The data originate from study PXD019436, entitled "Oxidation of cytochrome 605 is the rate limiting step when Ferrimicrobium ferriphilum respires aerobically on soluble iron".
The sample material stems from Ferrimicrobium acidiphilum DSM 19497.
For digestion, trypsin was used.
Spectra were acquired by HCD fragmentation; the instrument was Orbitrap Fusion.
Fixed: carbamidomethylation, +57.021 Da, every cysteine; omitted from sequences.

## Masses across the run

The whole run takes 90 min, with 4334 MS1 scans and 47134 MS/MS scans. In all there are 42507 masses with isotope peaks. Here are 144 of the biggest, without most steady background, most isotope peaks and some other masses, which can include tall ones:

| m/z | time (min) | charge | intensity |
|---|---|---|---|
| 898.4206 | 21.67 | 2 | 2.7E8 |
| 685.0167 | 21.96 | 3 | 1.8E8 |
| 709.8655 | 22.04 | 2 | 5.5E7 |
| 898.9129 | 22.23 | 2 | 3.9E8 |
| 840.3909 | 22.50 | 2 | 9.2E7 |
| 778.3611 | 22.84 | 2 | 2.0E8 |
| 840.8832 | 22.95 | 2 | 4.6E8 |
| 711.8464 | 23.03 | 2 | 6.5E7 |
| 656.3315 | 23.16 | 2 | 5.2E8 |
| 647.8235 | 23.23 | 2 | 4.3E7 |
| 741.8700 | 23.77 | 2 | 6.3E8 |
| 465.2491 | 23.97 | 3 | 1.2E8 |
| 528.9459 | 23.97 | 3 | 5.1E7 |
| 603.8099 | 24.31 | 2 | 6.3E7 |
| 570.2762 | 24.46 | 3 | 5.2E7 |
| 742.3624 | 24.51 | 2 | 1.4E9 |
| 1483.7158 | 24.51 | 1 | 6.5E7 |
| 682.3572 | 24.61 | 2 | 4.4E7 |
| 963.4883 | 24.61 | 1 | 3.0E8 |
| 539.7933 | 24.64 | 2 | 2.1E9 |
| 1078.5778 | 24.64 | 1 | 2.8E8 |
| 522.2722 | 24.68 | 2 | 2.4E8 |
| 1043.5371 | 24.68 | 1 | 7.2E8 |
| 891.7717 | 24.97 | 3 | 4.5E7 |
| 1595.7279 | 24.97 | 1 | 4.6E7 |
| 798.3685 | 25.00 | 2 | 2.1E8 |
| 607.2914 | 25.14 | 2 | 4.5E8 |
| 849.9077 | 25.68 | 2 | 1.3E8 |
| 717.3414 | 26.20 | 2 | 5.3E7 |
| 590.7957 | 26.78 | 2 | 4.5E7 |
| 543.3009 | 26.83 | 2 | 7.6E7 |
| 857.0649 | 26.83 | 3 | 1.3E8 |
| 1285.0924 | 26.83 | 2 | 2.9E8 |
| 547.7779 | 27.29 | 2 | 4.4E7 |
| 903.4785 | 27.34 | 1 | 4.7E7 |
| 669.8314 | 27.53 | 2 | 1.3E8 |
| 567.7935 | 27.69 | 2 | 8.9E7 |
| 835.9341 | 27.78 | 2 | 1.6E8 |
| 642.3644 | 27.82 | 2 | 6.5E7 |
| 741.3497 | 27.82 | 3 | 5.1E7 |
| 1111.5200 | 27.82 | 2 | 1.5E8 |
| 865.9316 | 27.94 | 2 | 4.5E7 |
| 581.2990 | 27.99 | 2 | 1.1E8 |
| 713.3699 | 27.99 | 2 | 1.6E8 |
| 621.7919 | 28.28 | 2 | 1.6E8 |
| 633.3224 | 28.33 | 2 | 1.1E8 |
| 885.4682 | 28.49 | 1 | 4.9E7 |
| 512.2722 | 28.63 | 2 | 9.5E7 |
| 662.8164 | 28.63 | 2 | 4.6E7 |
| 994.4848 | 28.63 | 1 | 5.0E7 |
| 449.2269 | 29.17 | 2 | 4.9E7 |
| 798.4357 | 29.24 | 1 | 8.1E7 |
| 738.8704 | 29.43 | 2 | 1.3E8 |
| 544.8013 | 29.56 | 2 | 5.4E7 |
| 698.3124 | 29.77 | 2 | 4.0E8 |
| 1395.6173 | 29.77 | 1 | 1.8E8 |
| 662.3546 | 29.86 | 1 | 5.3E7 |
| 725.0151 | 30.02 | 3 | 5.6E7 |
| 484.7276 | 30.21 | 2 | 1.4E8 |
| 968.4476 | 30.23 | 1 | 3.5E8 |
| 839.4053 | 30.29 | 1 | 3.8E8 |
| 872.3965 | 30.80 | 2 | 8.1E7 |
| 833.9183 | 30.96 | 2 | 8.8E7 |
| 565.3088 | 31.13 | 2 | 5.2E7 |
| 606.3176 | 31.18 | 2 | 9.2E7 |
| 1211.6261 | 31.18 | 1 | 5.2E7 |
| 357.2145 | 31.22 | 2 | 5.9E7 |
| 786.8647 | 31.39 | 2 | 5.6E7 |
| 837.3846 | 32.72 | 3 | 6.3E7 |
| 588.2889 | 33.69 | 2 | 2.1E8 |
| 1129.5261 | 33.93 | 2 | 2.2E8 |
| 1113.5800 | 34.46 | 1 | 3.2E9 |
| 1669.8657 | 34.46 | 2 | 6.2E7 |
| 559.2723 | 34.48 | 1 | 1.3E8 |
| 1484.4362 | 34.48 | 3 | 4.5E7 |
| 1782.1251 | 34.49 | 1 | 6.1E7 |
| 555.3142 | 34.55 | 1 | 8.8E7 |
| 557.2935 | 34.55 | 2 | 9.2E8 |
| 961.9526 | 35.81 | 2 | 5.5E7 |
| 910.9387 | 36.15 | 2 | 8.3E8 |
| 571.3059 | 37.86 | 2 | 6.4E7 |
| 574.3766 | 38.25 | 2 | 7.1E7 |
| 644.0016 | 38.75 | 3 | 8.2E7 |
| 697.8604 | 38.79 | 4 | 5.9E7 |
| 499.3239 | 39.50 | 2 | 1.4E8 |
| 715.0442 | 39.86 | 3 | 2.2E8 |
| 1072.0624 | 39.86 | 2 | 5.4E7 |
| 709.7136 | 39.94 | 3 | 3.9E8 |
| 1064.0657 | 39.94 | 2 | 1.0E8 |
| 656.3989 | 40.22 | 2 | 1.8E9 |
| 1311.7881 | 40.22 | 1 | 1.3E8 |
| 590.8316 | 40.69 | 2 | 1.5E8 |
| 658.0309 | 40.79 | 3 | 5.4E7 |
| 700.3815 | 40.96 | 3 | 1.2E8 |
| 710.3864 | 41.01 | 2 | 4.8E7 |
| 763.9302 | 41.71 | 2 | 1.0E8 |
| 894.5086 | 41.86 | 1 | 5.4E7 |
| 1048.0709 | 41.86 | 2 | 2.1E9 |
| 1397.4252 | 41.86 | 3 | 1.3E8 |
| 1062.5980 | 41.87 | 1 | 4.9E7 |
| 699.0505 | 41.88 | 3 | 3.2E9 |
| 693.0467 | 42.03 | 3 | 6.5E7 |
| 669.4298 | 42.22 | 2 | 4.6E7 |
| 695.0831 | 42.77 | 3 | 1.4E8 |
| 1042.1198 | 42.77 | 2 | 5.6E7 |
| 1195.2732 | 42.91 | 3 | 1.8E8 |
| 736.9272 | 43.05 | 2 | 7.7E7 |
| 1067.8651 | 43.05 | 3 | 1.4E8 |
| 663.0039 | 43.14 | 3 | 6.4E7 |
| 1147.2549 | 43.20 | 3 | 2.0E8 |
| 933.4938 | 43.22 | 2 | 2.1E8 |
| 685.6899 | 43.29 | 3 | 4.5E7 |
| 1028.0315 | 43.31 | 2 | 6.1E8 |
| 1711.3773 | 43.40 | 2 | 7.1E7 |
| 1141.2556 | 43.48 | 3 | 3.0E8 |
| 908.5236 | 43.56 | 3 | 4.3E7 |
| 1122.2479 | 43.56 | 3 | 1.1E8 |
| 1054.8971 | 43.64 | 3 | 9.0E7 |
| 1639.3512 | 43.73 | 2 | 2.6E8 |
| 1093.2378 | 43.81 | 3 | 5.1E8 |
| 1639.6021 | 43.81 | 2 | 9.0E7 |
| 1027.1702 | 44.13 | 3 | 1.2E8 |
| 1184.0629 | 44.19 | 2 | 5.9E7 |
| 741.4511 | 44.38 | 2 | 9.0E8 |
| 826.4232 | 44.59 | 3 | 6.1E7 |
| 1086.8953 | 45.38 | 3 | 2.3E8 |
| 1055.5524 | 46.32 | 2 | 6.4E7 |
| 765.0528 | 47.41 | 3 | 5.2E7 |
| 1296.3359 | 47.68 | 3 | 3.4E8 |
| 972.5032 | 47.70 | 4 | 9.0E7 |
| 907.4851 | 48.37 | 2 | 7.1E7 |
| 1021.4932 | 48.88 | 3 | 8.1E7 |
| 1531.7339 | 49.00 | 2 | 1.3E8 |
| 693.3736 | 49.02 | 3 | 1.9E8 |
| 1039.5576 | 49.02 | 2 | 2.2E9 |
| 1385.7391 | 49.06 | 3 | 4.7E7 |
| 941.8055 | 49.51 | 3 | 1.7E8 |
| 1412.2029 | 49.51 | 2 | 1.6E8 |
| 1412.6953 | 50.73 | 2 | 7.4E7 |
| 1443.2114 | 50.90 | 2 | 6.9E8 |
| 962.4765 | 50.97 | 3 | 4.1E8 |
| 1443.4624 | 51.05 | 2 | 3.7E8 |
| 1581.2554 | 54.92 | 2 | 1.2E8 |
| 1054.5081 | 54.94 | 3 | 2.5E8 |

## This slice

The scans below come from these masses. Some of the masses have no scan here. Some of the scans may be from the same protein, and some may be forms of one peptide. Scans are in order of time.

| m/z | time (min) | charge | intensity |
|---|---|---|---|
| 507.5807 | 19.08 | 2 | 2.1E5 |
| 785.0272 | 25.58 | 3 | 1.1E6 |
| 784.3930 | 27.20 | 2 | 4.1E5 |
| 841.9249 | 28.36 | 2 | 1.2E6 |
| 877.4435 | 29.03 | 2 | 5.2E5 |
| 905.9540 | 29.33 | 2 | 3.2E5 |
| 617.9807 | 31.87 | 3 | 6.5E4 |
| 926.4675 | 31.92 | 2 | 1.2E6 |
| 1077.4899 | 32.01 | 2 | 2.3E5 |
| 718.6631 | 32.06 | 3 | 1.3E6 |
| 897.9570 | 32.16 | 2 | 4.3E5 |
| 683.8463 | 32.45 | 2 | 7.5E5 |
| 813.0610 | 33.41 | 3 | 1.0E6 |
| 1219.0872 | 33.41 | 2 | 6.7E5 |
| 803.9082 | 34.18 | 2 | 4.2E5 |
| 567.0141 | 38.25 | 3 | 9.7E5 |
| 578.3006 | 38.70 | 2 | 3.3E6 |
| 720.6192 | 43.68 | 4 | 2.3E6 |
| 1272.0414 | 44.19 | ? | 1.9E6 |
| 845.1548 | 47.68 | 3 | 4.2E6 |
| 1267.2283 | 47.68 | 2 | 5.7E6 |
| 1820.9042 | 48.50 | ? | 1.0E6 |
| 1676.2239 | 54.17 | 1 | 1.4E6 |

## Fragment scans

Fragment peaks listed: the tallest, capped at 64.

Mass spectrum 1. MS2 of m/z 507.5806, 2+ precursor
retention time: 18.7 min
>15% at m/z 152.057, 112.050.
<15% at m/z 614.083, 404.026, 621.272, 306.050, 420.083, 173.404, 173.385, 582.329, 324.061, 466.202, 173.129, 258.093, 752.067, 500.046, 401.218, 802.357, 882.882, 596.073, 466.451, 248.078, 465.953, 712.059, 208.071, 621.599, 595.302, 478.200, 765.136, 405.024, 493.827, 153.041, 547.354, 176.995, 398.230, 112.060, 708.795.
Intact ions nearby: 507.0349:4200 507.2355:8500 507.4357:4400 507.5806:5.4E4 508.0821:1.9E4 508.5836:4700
ID: unidentified

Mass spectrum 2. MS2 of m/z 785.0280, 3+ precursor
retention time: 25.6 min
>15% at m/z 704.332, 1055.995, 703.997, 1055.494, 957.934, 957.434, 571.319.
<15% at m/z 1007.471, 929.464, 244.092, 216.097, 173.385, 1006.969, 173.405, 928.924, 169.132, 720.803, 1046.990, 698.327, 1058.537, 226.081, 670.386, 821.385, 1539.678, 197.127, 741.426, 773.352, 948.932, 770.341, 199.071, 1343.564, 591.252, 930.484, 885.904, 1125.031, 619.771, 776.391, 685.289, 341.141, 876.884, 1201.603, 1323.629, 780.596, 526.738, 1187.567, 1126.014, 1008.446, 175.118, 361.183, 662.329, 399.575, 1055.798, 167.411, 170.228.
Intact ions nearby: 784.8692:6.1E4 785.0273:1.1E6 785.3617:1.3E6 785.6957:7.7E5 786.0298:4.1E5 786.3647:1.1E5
ID: NEPVGSQASCHQEGMAVPIGER
Estimated confidence: 99%
Fragment ions:
- y1, 175.118
- a2, 216.097
- b2-H2O, 226.081
- b2, 244.092
- b3, 341.141
- y3, 361.183
- y5, 571.319
- y12²⁺, 662.329
- y6, 670.386
- y20³⁺, 703.997
- y20³⁺ isotope, 704.332
- y7, 741.426
- y15²⁺, 821.385
- y16-NH3²⁺, 876.884
- y17²⁺, 928.924
- y18-NH3²⁺, 948.932
- y18²⁺, 957.434
- y18²⁺ isotope, 957.934
- y19²⁺, 1006.969
- y19²⁺ isotope, 1007.471
- y20-NH3²⁺, 1046.990
- y20²⁺, 1055.494
- y20²⁺ isotope, 1055.995
- y10, 1058.537
- y12, 1323.629

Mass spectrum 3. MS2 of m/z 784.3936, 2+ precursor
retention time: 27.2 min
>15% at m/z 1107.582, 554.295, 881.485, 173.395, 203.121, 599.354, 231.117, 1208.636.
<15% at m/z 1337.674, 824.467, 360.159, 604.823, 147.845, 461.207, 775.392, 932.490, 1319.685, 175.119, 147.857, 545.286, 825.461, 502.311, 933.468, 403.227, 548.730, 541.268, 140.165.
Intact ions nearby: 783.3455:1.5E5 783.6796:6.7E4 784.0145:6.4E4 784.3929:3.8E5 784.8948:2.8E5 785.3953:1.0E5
ID: MVETPEGPQPVEVR
Estimated confidence: 99%
Fragment ions:
- y1, 175.119
- a2, 203.121
- b2, 231.117
- b3, 360.159
- y3, 403.227
- b4, 461.207
- y10-H2O²⁺, 545.286
- y10²⁺, 554.295
- y5, 599.354
- y11²⁺, 604.823
- parent-H2O²⁺, 775.392
- y7, 824.467
- y8, 881.485
- y10, 1107.582
- y11, 1208.636
- y12, 1337.674

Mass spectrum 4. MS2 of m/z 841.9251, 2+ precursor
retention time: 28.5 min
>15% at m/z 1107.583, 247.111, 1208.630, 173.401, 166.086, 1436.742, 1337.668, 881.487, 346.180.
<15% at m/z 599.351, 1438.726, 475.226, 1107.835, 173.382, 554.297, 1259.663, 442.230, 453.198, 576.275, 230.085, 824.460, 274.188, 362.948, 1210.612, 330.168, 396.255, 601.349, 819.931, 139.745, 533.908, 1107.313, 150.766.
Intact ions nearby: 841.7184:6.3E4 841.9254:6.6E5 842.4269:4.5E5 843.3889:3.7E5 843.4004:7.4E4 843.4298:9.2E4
Against scan 3, the neutral mass is about 115.06 Da heavier. Recurring here: scan 3's y5, y7, y8, y10, y10²⁺, y11 and y12. Shifted by that mass: that scan's b2 to 346.180 (b3 here), b3 to 475.226 (b4 here), b4 to 576.275 (b5 here).
ID: VM(ox)VETPEGPQPVEVR
Estimated confidence: 99%
Fragment ions:
- b2, 247.111
- y2, 274.188
- internal VET, 330.168
- b3, 346.180
- b4, 475.226
- y10²⁺, 554.297
- b5, 576.275
- y5, 599.351
- y7, 824.460
- y8, 881.487
- y10, 1107.583
- y11, 1208.630
- y12, 1337.668
- y13, 1436.742

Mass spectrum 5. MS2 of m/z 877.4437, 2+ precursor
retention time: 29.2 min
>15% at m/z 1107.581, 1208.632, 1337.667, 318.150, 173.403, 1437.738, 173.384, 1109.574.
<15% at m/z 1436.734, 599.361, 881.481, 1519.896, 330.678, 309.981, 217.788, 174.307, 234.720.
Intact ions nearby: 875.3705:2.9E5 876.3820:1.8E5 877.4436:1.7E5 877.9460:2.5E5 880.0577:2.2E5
Relative to scan 4, this peptide measures about 71.04 Da heavier. Shared peaks include that scan's y5, y8, y10, y11, y12 and y13. Shifted by that mass: scan 4's b2 to 318.150 (b3 here).
ID: AVM(ox)VETPEGPQPVEVR
Estimated confidence: 90%
Fragment ions:
- b3, 318.150
- y5, 599.361
- y8, 881.481
- y10, 1107.581
- y11, 1208.632
- y12, 1337.667
- y13, 1436.734
- y13 isotope, 1437.738

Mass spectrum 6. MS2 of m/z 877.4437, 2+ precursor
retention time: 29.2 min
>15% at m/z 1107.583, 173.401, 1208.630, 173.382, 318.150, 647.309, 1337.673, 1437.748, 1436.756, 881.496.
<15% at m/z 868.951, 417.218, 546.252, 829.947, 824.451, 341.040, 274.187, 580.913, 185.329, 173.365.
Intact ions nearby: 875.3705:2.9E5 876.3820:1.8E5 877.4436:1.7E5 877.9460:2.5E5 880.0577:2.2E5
The same precursor as scan 5 and at about the same time. The peaks in common include that scan's b3, y8, y10, y11, y12 and y13.
ID: AVM(ox)VETPEGPQPVEVR
Estimated confidence: 90%
Fragment ions:
- y2, 274.187
- b3, 318.150
- b4, 417.218
- b5, 546.252
- b6, 647.309
- y7, 824.451
- y8, 881.496
- y10, 1107.583
- y11, 1208.630
- y12, 1337.673
- y13, 1436.756
- y13 isotope, 1437.748

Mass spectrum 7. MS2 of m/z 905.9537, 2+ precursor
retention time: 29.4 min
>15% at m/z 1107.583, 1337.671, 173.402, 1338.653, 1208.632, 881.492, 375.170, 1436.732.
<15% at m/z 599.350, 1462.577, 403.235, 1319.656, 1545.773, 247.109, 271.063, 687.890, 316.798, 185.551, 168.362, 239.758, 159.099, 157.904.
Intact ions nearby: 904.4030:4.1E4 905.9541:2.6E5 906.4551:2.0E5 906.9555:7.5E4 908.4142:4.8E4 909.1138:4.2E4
Compared with scan 5, the neutral mass is about 57.02 Da heavier. Shared peaks include scan 5's y5, y8, y10, y11, y12 and y13. Shifted by that mass: that scan's b3 to 375.170 (b4 here).
ID: GAVM(ox)VETPEGPQPVEVR
Estimated confidence: 90%
Fragment ions:
- b4, 375.170
- y3, 403.235
- y5, 599.350
- y8, 881.492
- y10, 1107.583
- y11, 1208.632
- y12-H2O, 1319.656
- y12, 1337.671
- y13, 1436.732

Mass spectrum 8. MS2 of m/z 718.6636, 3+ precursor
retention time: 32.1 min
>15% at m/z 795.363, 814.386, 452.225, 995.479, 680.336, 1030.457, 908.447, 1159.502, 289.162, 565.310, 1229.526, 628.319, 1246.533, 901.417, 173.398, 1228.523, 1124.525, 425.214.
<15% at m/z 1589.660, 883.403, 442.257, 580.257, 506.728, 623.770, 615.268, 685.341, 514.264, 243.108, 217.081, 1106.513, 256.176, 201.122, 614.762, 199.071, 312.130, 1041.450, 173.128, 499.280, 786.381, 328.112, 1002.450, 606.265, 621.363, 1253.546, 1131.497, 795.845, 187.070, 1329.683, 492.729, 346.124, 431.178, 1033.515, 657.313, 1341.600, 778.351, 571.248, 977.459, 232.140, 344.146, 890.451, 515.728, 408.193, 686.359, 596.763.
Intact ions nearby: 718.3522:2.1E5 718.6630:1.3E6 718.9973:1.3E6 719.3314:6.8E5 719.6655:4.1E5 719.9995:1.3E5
ID: RVWGEGESEESLDDIYGGR
Estimated confidence: 99%
Fragment ions:
- internal SL-CO, 173.128
- internal GE, 187.070
- internal ES-H2O, 199.071
- internal SL, 201.122
- internal ES, 217.081
- y2, 232.140
- b2, 256.176
- y3, 289.162
- internal ESE-H2O, 328.112
- internal LDD, 344.146
- internal ESE, 346.124
- internal SLDD, 431.178
- b3, 442.257
- y4, 452.225
- b4, 499.280
- b9-H2O²⁺, 506.728
- b9²⁺, 515.728
- y5, 565.310
- b10-H2O²⁺, 571.248
- b10²⁺, 580.257
- b11-H2O²⁺, 614.762
- b11-H2O²⁺ isotope, 615.268
- b11²⁺, 623.770
- b5, 628.319
- y6, 680.336
- b6, 685.341
- y7, 795.363
- b7, 814.386
- b8-H2O, 883.403
- b8, 901.417
- y8, 908.447
- y9, 995.479
- b9, 1030.457
- y10-H2O, 1106.513
- y10, 1124.525
- b10, 1159.502
- b11-H2O, 1228.523
- b11-H2O isotope, 1229.526
- b11, 1246.533
- b12-H2O, 1341.600
- b14, 1589.660

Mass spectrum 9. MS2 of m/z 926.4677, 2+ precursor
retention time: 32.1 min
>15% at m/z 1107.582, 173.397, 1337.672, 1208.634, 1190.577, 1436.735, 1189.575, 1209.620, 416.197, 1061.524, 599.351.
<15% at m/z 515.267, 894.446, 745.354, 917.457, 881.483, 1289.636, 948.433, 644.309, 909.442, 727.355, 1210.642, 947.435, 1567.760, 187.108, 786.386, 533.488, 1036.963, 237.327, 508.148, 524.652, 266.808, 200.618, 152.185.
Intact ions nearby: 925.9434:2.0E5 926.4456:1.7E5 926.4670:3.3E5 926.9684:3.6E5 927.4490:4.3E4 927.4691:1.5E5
Relative to scan 3, this peptide measures about 284.15 Da heavier. Recurring here: scan 3's y5, y8, y10, y11 and y12. Moved by the same mass: scan 3's b2 to 515.267 (b6 here), b3 to 644.309 (b7 here), b4 to 745.354 (b8 here).
ID: GGAVMVETPEGPQPVEVR
Estimated confidence: 90%
Fragment ions:
- b5, 416.197
- b6, 515.267
- y5, 599.351
- b7, 644.309
- b8-H2O, 727.355
- b8, 745.354
- y8, 881.483
- parent-H2O²⁺, 917.457
- y10, 1107.582
- y11, 1208.634
- y12, 1337.672
- y13, 1436.735
- y14, 1567.760

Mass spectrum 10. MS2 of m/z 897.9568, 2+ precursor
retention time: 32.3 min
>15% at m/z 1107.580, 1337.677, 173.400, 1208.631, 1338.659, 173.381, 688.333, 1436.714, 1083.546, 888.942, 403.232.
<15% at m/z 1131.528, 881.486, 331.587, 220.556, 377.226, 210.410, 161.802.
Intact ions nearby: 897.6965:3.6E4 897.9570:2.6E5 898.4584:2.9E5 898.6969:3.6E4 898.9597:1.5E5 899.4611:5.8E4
Compared with scan 7, the neutral mass is about 15.99 Da lighter. The peaks in common include that scan's y3, y8, y10, y11, y12 and y13.
ID: GAVMVETPEGPQPVEVR
Estimated confidence: 90%
Fragment ions:
- y3, 403.232
- b7, 688.333
- y8, 881.486
- parent-H2O²⁺, 888.942
- y10, 1107.580
- y11, 1208.631
- y12, 1337.677
- y13, 1436.714

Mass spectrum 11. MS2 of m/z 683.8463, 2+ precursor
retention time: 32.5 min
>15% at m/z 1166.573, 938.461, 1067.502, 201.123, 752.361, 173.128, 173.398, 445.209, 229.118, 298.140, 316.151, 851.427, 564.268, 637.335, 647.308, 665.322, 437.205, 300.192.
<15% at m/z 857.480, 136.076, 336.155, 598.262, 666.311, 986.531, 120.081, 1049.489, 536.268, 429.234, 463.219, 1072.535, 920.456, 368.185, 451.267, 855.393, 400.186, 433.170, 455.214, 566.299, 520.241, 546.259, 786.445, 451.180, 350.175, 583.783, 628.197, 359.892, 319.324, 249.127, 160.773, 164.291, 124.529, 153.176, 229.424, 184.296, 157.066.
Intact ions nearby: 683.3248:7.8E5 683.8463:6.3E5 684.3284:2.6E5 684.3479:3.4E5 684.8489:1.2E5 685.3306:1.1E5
ID: TVVESVDADRYL
Estimated confidence: 99%
Fragment ions:
- imm Y, 136.076
- a2, 173.128
- b2, 201.123
- internal VE, 229.118
- internal VES-H2O, 298.140
- b3, 300.192
- internal VES, 316.151
- b4, 429.234
- y3, 451.267
- y4, 566.299
- y10²⁺, 583.783
- y5, 637.335
- y6, 752.361
- y7, 851.427
- y8-H2O, 920.456
- y8, 938.461
- y9-H2O, 1049.489
- y9, 1067.502
- b10, 1072.535
- y10, 1166.573

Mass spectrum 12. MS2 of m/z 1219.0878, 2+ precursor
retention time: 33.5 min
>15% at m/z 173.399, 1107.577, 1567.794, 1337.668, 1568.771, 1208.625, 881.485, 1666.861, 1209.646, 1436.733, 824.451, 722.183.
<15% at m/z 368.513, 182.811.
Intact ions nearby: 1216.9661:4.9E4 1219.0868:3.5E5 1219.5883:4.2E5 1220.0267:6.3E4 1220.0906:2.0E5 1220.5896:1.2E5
Compared with scan 9, the neutral mass is about 585.24 Da heavier. Shared peaks include scan 9's y8, y10, y11, y12, y13 and y14.
ID: LQDNDGGAVMVETPEGPQPVEVR
Estimated confidence: 90%
Fragment ions:
- y7, 824.451
- y8, 881.485
- y10, 1107.577
- y11, 1208.625
- y12, 1337.668
- y13, 1436.733
- y14, 1567.794
- y15, 1666.861

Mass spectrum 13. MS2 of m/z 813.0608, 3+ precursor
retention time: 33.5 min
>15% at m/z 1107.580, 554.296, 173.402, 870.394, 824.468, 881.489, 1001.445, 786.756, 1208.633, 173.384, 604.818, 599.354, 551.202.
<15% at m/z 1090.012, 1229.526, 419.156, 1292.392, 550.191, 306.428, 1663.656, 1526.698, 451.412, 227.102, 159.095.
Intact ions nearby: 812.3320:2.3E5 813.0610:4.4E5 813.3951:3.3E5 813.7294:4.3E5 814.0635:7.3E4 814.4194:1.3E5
The same neutral mass as scan 12, at another charge and at about the same time. Shared peaks include that scan's y7, y8, y10 and y11.
ID: LQDNDGGAVMVETPEGPQPVEVR
Estimated confidence: 90%
Fragment ions:
- internal PE, 227.102
- y10²⁺, 554.296
- y5, 599.354
- y11²⁺, 604.818
- y7, 824.468
- b9, 870.394
- y8, 881.489
- b10, 1001.445
- y21-NH3²⁺, 1090.012
- y10, 1107.580
- y11, 1208.633

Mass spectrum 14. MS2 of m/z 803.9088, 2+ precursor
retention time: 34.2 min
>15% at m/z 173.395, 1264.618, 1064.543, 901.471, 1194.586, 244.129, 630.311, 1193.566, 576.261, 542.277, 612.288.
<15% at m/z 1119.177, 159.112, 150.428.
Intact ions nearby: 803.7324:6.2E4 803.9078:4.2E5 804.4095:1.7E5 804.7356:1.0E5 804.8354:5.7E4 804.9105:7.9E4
ID: SVGVAEYVAQEELGR
Estimated confidence: 90%
Fragment ions:
- a2, 159.112
- b3, 244.129
- y8, 901.471
- y9, 1064.543
- y10, 1193.566
- y11, 1264.618

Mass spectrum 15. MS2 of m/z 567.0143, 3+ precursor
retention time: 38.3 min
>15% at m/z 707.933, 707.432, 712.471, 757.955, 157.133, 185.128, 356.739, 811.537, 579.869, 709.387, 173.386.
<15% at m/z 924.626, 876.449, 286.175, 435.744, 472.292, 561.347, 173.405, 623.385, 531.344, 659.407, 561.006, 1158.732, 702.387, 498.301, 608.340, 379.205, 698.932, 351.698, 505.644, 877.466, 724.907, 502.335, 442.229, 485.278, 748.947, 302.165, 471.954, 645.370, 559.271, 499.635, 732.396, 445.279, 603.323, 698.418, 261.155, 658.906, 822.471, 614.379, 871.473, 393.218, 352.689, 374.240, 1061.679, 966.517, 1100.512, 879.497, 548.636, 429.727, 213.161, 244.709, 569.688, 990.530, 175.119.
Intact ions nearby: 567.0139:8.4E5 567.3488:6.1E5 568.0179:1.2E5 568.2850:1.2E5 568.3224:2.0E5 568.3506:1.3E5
ID: ALTPASPHLVPLLTLR
Estimated confidence: 99%
Fragment ions:
- a2, 157.133
- y1, 175.119
- b2, 185.128
- internal LV, 213.161
- b3, 286.175
- y6²⁺, 356.739
- b8-H2O²⁺, 379.205
- b9-H2O²⁺, 435.744
- y13³⁺, 471.954
- b10-H2O²⁺, 485.278
- y4, 502.335
- y9²⁺, 531.344
- parent-H2O³⁺, 561.006
- y10²⁺, 579.869
- internal PASPHL, 603.323
- y11-H2O²⁺, 614.379
- y11²⁺, 623.385
- y12²⁺, 658.906
- y13-H2O²⁺, 698.418
- y13²⁺, 707.432
- y13²⁺ isotope, 707.933
- y6, 712.471
- y14-H2O²⁺, 748.947
- y14²⁺, 757.955
- y7, 811.537
- y8, 924.626
- y9, 1061.679
- y10, 1158.732

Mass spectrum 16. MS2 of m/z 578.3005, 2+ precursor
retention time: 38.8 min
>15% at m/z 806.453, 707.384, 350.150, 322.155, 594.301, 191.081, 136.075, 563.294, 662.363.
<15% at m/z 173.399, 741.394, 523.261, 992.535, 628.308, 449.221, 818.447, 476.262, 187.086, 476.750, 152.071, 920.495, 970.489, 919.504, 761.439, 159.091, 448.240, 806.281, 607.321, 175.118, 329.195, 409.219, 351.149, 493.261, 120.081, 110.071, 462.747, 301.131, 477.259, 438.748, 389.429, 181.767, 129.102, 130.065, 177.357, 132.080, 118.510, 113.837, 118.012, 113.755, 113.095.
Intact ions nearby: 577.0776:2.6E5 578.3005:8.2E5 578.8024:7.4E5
ID: YWVLANFSR
Estimated confidence: 99%
Fragment ions:
- imm F, 120.081
- imm Y, 136.075
- imm W, 159.091
- y1, 175.118
- a2, 322.155
- b2, 350.150
- y3, 409.219
- b3, 449.221
- y4, 523.261
- y5, 594.301
- y6, 707.384
- y7, 806.453
- y8, 992.535
Probable second peptide in the scan: HYVLDLATGVVSFGPR, 3+, precursor 577.65. Ions: b2 301.131, y3 329.195, y4 476.262, y5 563.294, b5 628.308, y6 662.363, b6 741.394, y8 818.447, y9 919.504

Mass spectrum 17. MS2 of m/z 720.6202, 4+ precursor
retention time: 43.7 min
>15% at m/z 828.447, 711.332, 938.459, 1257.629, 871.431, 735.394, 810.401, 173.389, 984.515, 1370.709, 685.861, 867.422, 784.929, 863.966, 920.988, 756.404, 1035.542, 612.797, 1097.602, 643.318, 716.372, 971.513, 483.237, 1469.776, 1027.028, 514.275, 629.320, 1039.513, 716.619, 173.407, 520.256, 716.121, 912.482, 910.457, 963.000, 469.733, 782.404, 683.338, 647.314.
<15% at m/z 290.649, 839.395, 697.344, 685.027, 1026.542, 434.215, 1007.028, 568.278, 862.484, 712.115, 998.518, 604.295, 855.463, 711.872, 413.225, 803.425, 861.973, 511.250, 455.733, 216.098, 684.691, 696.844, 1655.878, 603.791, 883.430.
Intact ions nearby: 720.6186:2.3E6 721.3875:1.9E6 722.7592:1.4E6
ID: YRYPMVGATNASVVLCLLDLETHTR
Estimated confidence: 99%
Fragment ions:
- internal TN, 216.098
- b4²⁺, 290.649
- y3, 413.225
- b7²⁺, 434.215
- b8²⁺, 469.733
- b3, 483.237
- b9-H2O²⁺, 511.250
- y4, 514.275
- b9²⁺, 520.256
- b10-H2O²⁺, 568.278
- b11-H2O²⁺, 603.791
- b11-H2O²⁺ isotope, 604.295
- b11²⁺, 612.797
- y10²⁺, 629.320
- y5, 643.318
- b12-H2O²⁺, 647.314
- a5, 683.338
- y11²⁺, 685.861
- b13-H2O²⁺, 696.844
- b13-H2O²⁺ isotope, 697.344
- b5, 711.332
- parent-H2O⁴⁺, 716.121
- parent-NH3⁴⁺, 716.372
- parent-NH3⁴⁺ isotope, 716.619
- y12²⁺, 735.394
- y6, 756.404
- a6, 782.404
- y13²⁺, 784.929
- b6, 810.401
- y14²⁺, 828.447
- y15²⁺, 863.966
- b7, 867.422
- y7, 871.431
- b16-NH3²⁺, 883.430
- y16-NH3²⁺, 912.482
- y16²⁺, 920.988
- b8, 938.459
- y17-NH3²⁺, 963.000
- y17²⁺, 971.513
- y8, 984.515
- y18-NH3²⁺, 998.518
- y18²⁺, 1007.028
- y19-H2O²⁺, 1026.542
- y19-NH3²⁺, 1027.028
- y19²⁺, 1035.542
- b9, 1039.513
- y9, 1097.602
- y10, 1257.629
- y11, 1370.709
- y12, 1469.776
- y14, 1655.878

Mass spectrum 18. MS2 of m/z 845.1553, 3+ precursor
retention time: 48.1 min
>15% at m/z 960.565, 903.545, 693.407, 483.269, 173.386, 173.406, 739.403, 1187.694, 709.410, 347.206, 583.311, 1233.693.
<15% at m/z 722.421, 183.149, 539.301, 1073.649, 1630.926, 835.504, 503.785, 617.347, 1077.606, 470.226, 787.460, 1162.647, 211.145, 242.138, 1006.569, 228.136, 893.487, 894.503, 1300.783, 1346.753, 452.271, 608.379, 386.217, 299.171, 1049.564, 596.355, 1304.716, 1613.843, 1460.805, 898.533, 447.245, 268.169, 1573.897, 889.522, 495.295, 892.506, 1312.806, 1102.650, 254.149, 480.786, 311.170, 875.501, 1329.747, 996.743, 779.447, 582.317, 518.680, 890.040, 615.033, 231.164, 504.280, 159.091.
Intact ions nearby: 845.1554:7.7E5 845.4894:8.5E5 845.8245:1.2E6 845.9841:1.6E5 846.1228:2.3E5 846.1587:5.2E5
ID: GVPLGSDIPVNLAINLGPLPLPPGGR
Estimated confidence: 99%
Fragment ions:
- internal PL-CO, 183.149
- internal PL, 211.145
- internal NL, 228.136
- y5²⁺, 242.138
- b3, 254.149
- internal NLA, 299.171
- internal PVN, 311.170
- y7²⁺, 347.206
- y4, 386.217
- y9²⁺, 452.271
- internal PLGSD, 470.226
- y10²⁺, 480.786
- y5, 483.269
- internal PVNLA, 495.295
- internal PLGSDI, 583.311
- y6, 596.355
- internal PVNLAI, 608.379
- y7, 693.407
- b8, 739.403
- y18-NH3²⁺, 889.522
- y9, 903.545
- y10, 960.565
- b11, 1049.564
- y11, 1073.649
- b12, 1162.647
- y12, 1187.694
- b13, 1233.693
- y13, 1300.783
- b14-NH3, 1329.747
- b14, 1346.753
- b15, 1460.805
- b16, 1573.897
- b17, 1630.926

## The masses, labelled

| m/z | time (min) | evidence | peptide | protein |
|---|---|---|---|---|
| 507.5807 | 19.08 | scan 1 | unknown | - |
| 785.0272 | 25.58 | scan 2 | NEPVGSQASCHQEGMAVPIGER | Endo-beta-1,6-galactanase-like domain-containing protein (A0A0D8FXS2) |
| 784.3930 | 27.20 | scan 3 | MVETPEGPQPVEVR | Uncharacterized protein (A0A0D8FYK0) |
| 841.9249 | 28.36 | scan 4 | VM(ox)VETPEGPQPVEVR | Uncharacterized protein (A0A0D8FYK0) |
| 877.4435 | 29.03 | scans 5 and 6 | AVM(ox)VETPEGPQPVEVR | Uncharacterized protein (A0A0D8FYK0) |
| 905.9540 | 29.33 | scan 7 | GAVM(ox)VETPEGPQPVEVR | Uncharacterized protein (A0A0D8FYK0) |
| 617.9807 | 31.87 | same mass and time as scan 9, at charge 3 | GGAVMVETPEGPQPVEVR | Uncharacterized protein (A0A0D8FYK0) |
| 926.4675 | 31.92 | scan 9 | GGAVMVETPEGPQPVEVR | Uncharacterized protein (A0A0D8FYK0) |
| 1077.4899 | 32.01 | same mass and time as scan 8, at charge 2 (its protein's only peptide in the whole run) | RVWGEGESEESLDDIYGGR | sugC2 (rests on one peptide) |
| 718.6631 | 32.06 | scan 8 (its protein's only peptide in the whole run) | RVWGEGESEESLDDIYGGR | sugC2 (rests on one peptide) |
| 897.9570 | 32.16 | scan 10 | GAVMVETPEGPQPVEVR | Uncharacterized protein (A0A0D8FYK0) |
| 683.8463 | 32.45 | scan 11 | TVVESVDADRYL | ptpA2 |
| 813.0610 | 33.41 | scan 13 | LQDNDGGAVMVETPEGPQPVEVR | Uncharacterized protein (A0A0D8FYK0) |
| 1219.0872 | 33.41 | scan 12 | LQDNDGGAVMVETPEGPQPVEVR | Uncharacterized protein (A0A0D8FYK0) |
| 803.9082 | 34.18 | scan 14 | SVGVAEYVAQEELGR | ptpA2 |
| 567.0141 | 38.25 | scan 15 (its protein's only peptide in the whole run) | ALTPASPHLVPLLTLR | Major facilitator superfamily protein (A0A0D8FRJ2) (rests on one peptide) |
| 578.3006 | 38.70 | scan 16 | YWVLANFSR | Endo-beta-1,6-galactanase-like domain-containing protein (A0A0D8FXS2) |
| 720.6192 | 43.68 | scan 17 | YRYPMVGATNASVVLCLLDLETHTR | ptpA2 |
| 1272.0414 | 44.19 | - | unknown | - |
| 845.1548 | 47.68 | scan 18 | GVPLGSDIPVNLAINLGPLPLPPGGR | Uncharacterized protein (A0A0D8FYK0) |
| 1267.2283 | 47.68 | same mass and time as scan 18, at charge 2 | GVPLGSDIPVNLAINLGPLPLPPGGR | Uncharacterized protein (A0A0D8FYK0) |
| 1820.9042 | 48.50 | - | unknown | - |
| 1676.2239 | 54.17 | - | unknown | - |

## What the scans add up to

- Scans 2 and 16: 2 peptides of Endo-beta-1,6-galactanase-like domain-containing protein (FEAC_11980, A0A0D8FXS2). These scans cover residues 219-240 and 416-424 of its 527 residues.
- Scans 3, 4, 5, 6, 7, 9, 10, 12, 13 and 18: 7 peptides of Uncharacterized protein (FEAC_01460, A0A0D8FYK0). These scans cover residues 32-54 and 64-89 of its 134 residues.
- Scans 11, 14 and 17: 3 peptides of Prolyl tripeptidyl peptidase (ptpA2, A0A0D8FVB9). These scans cover residues 165-179 and 220-256 of its 697 residues.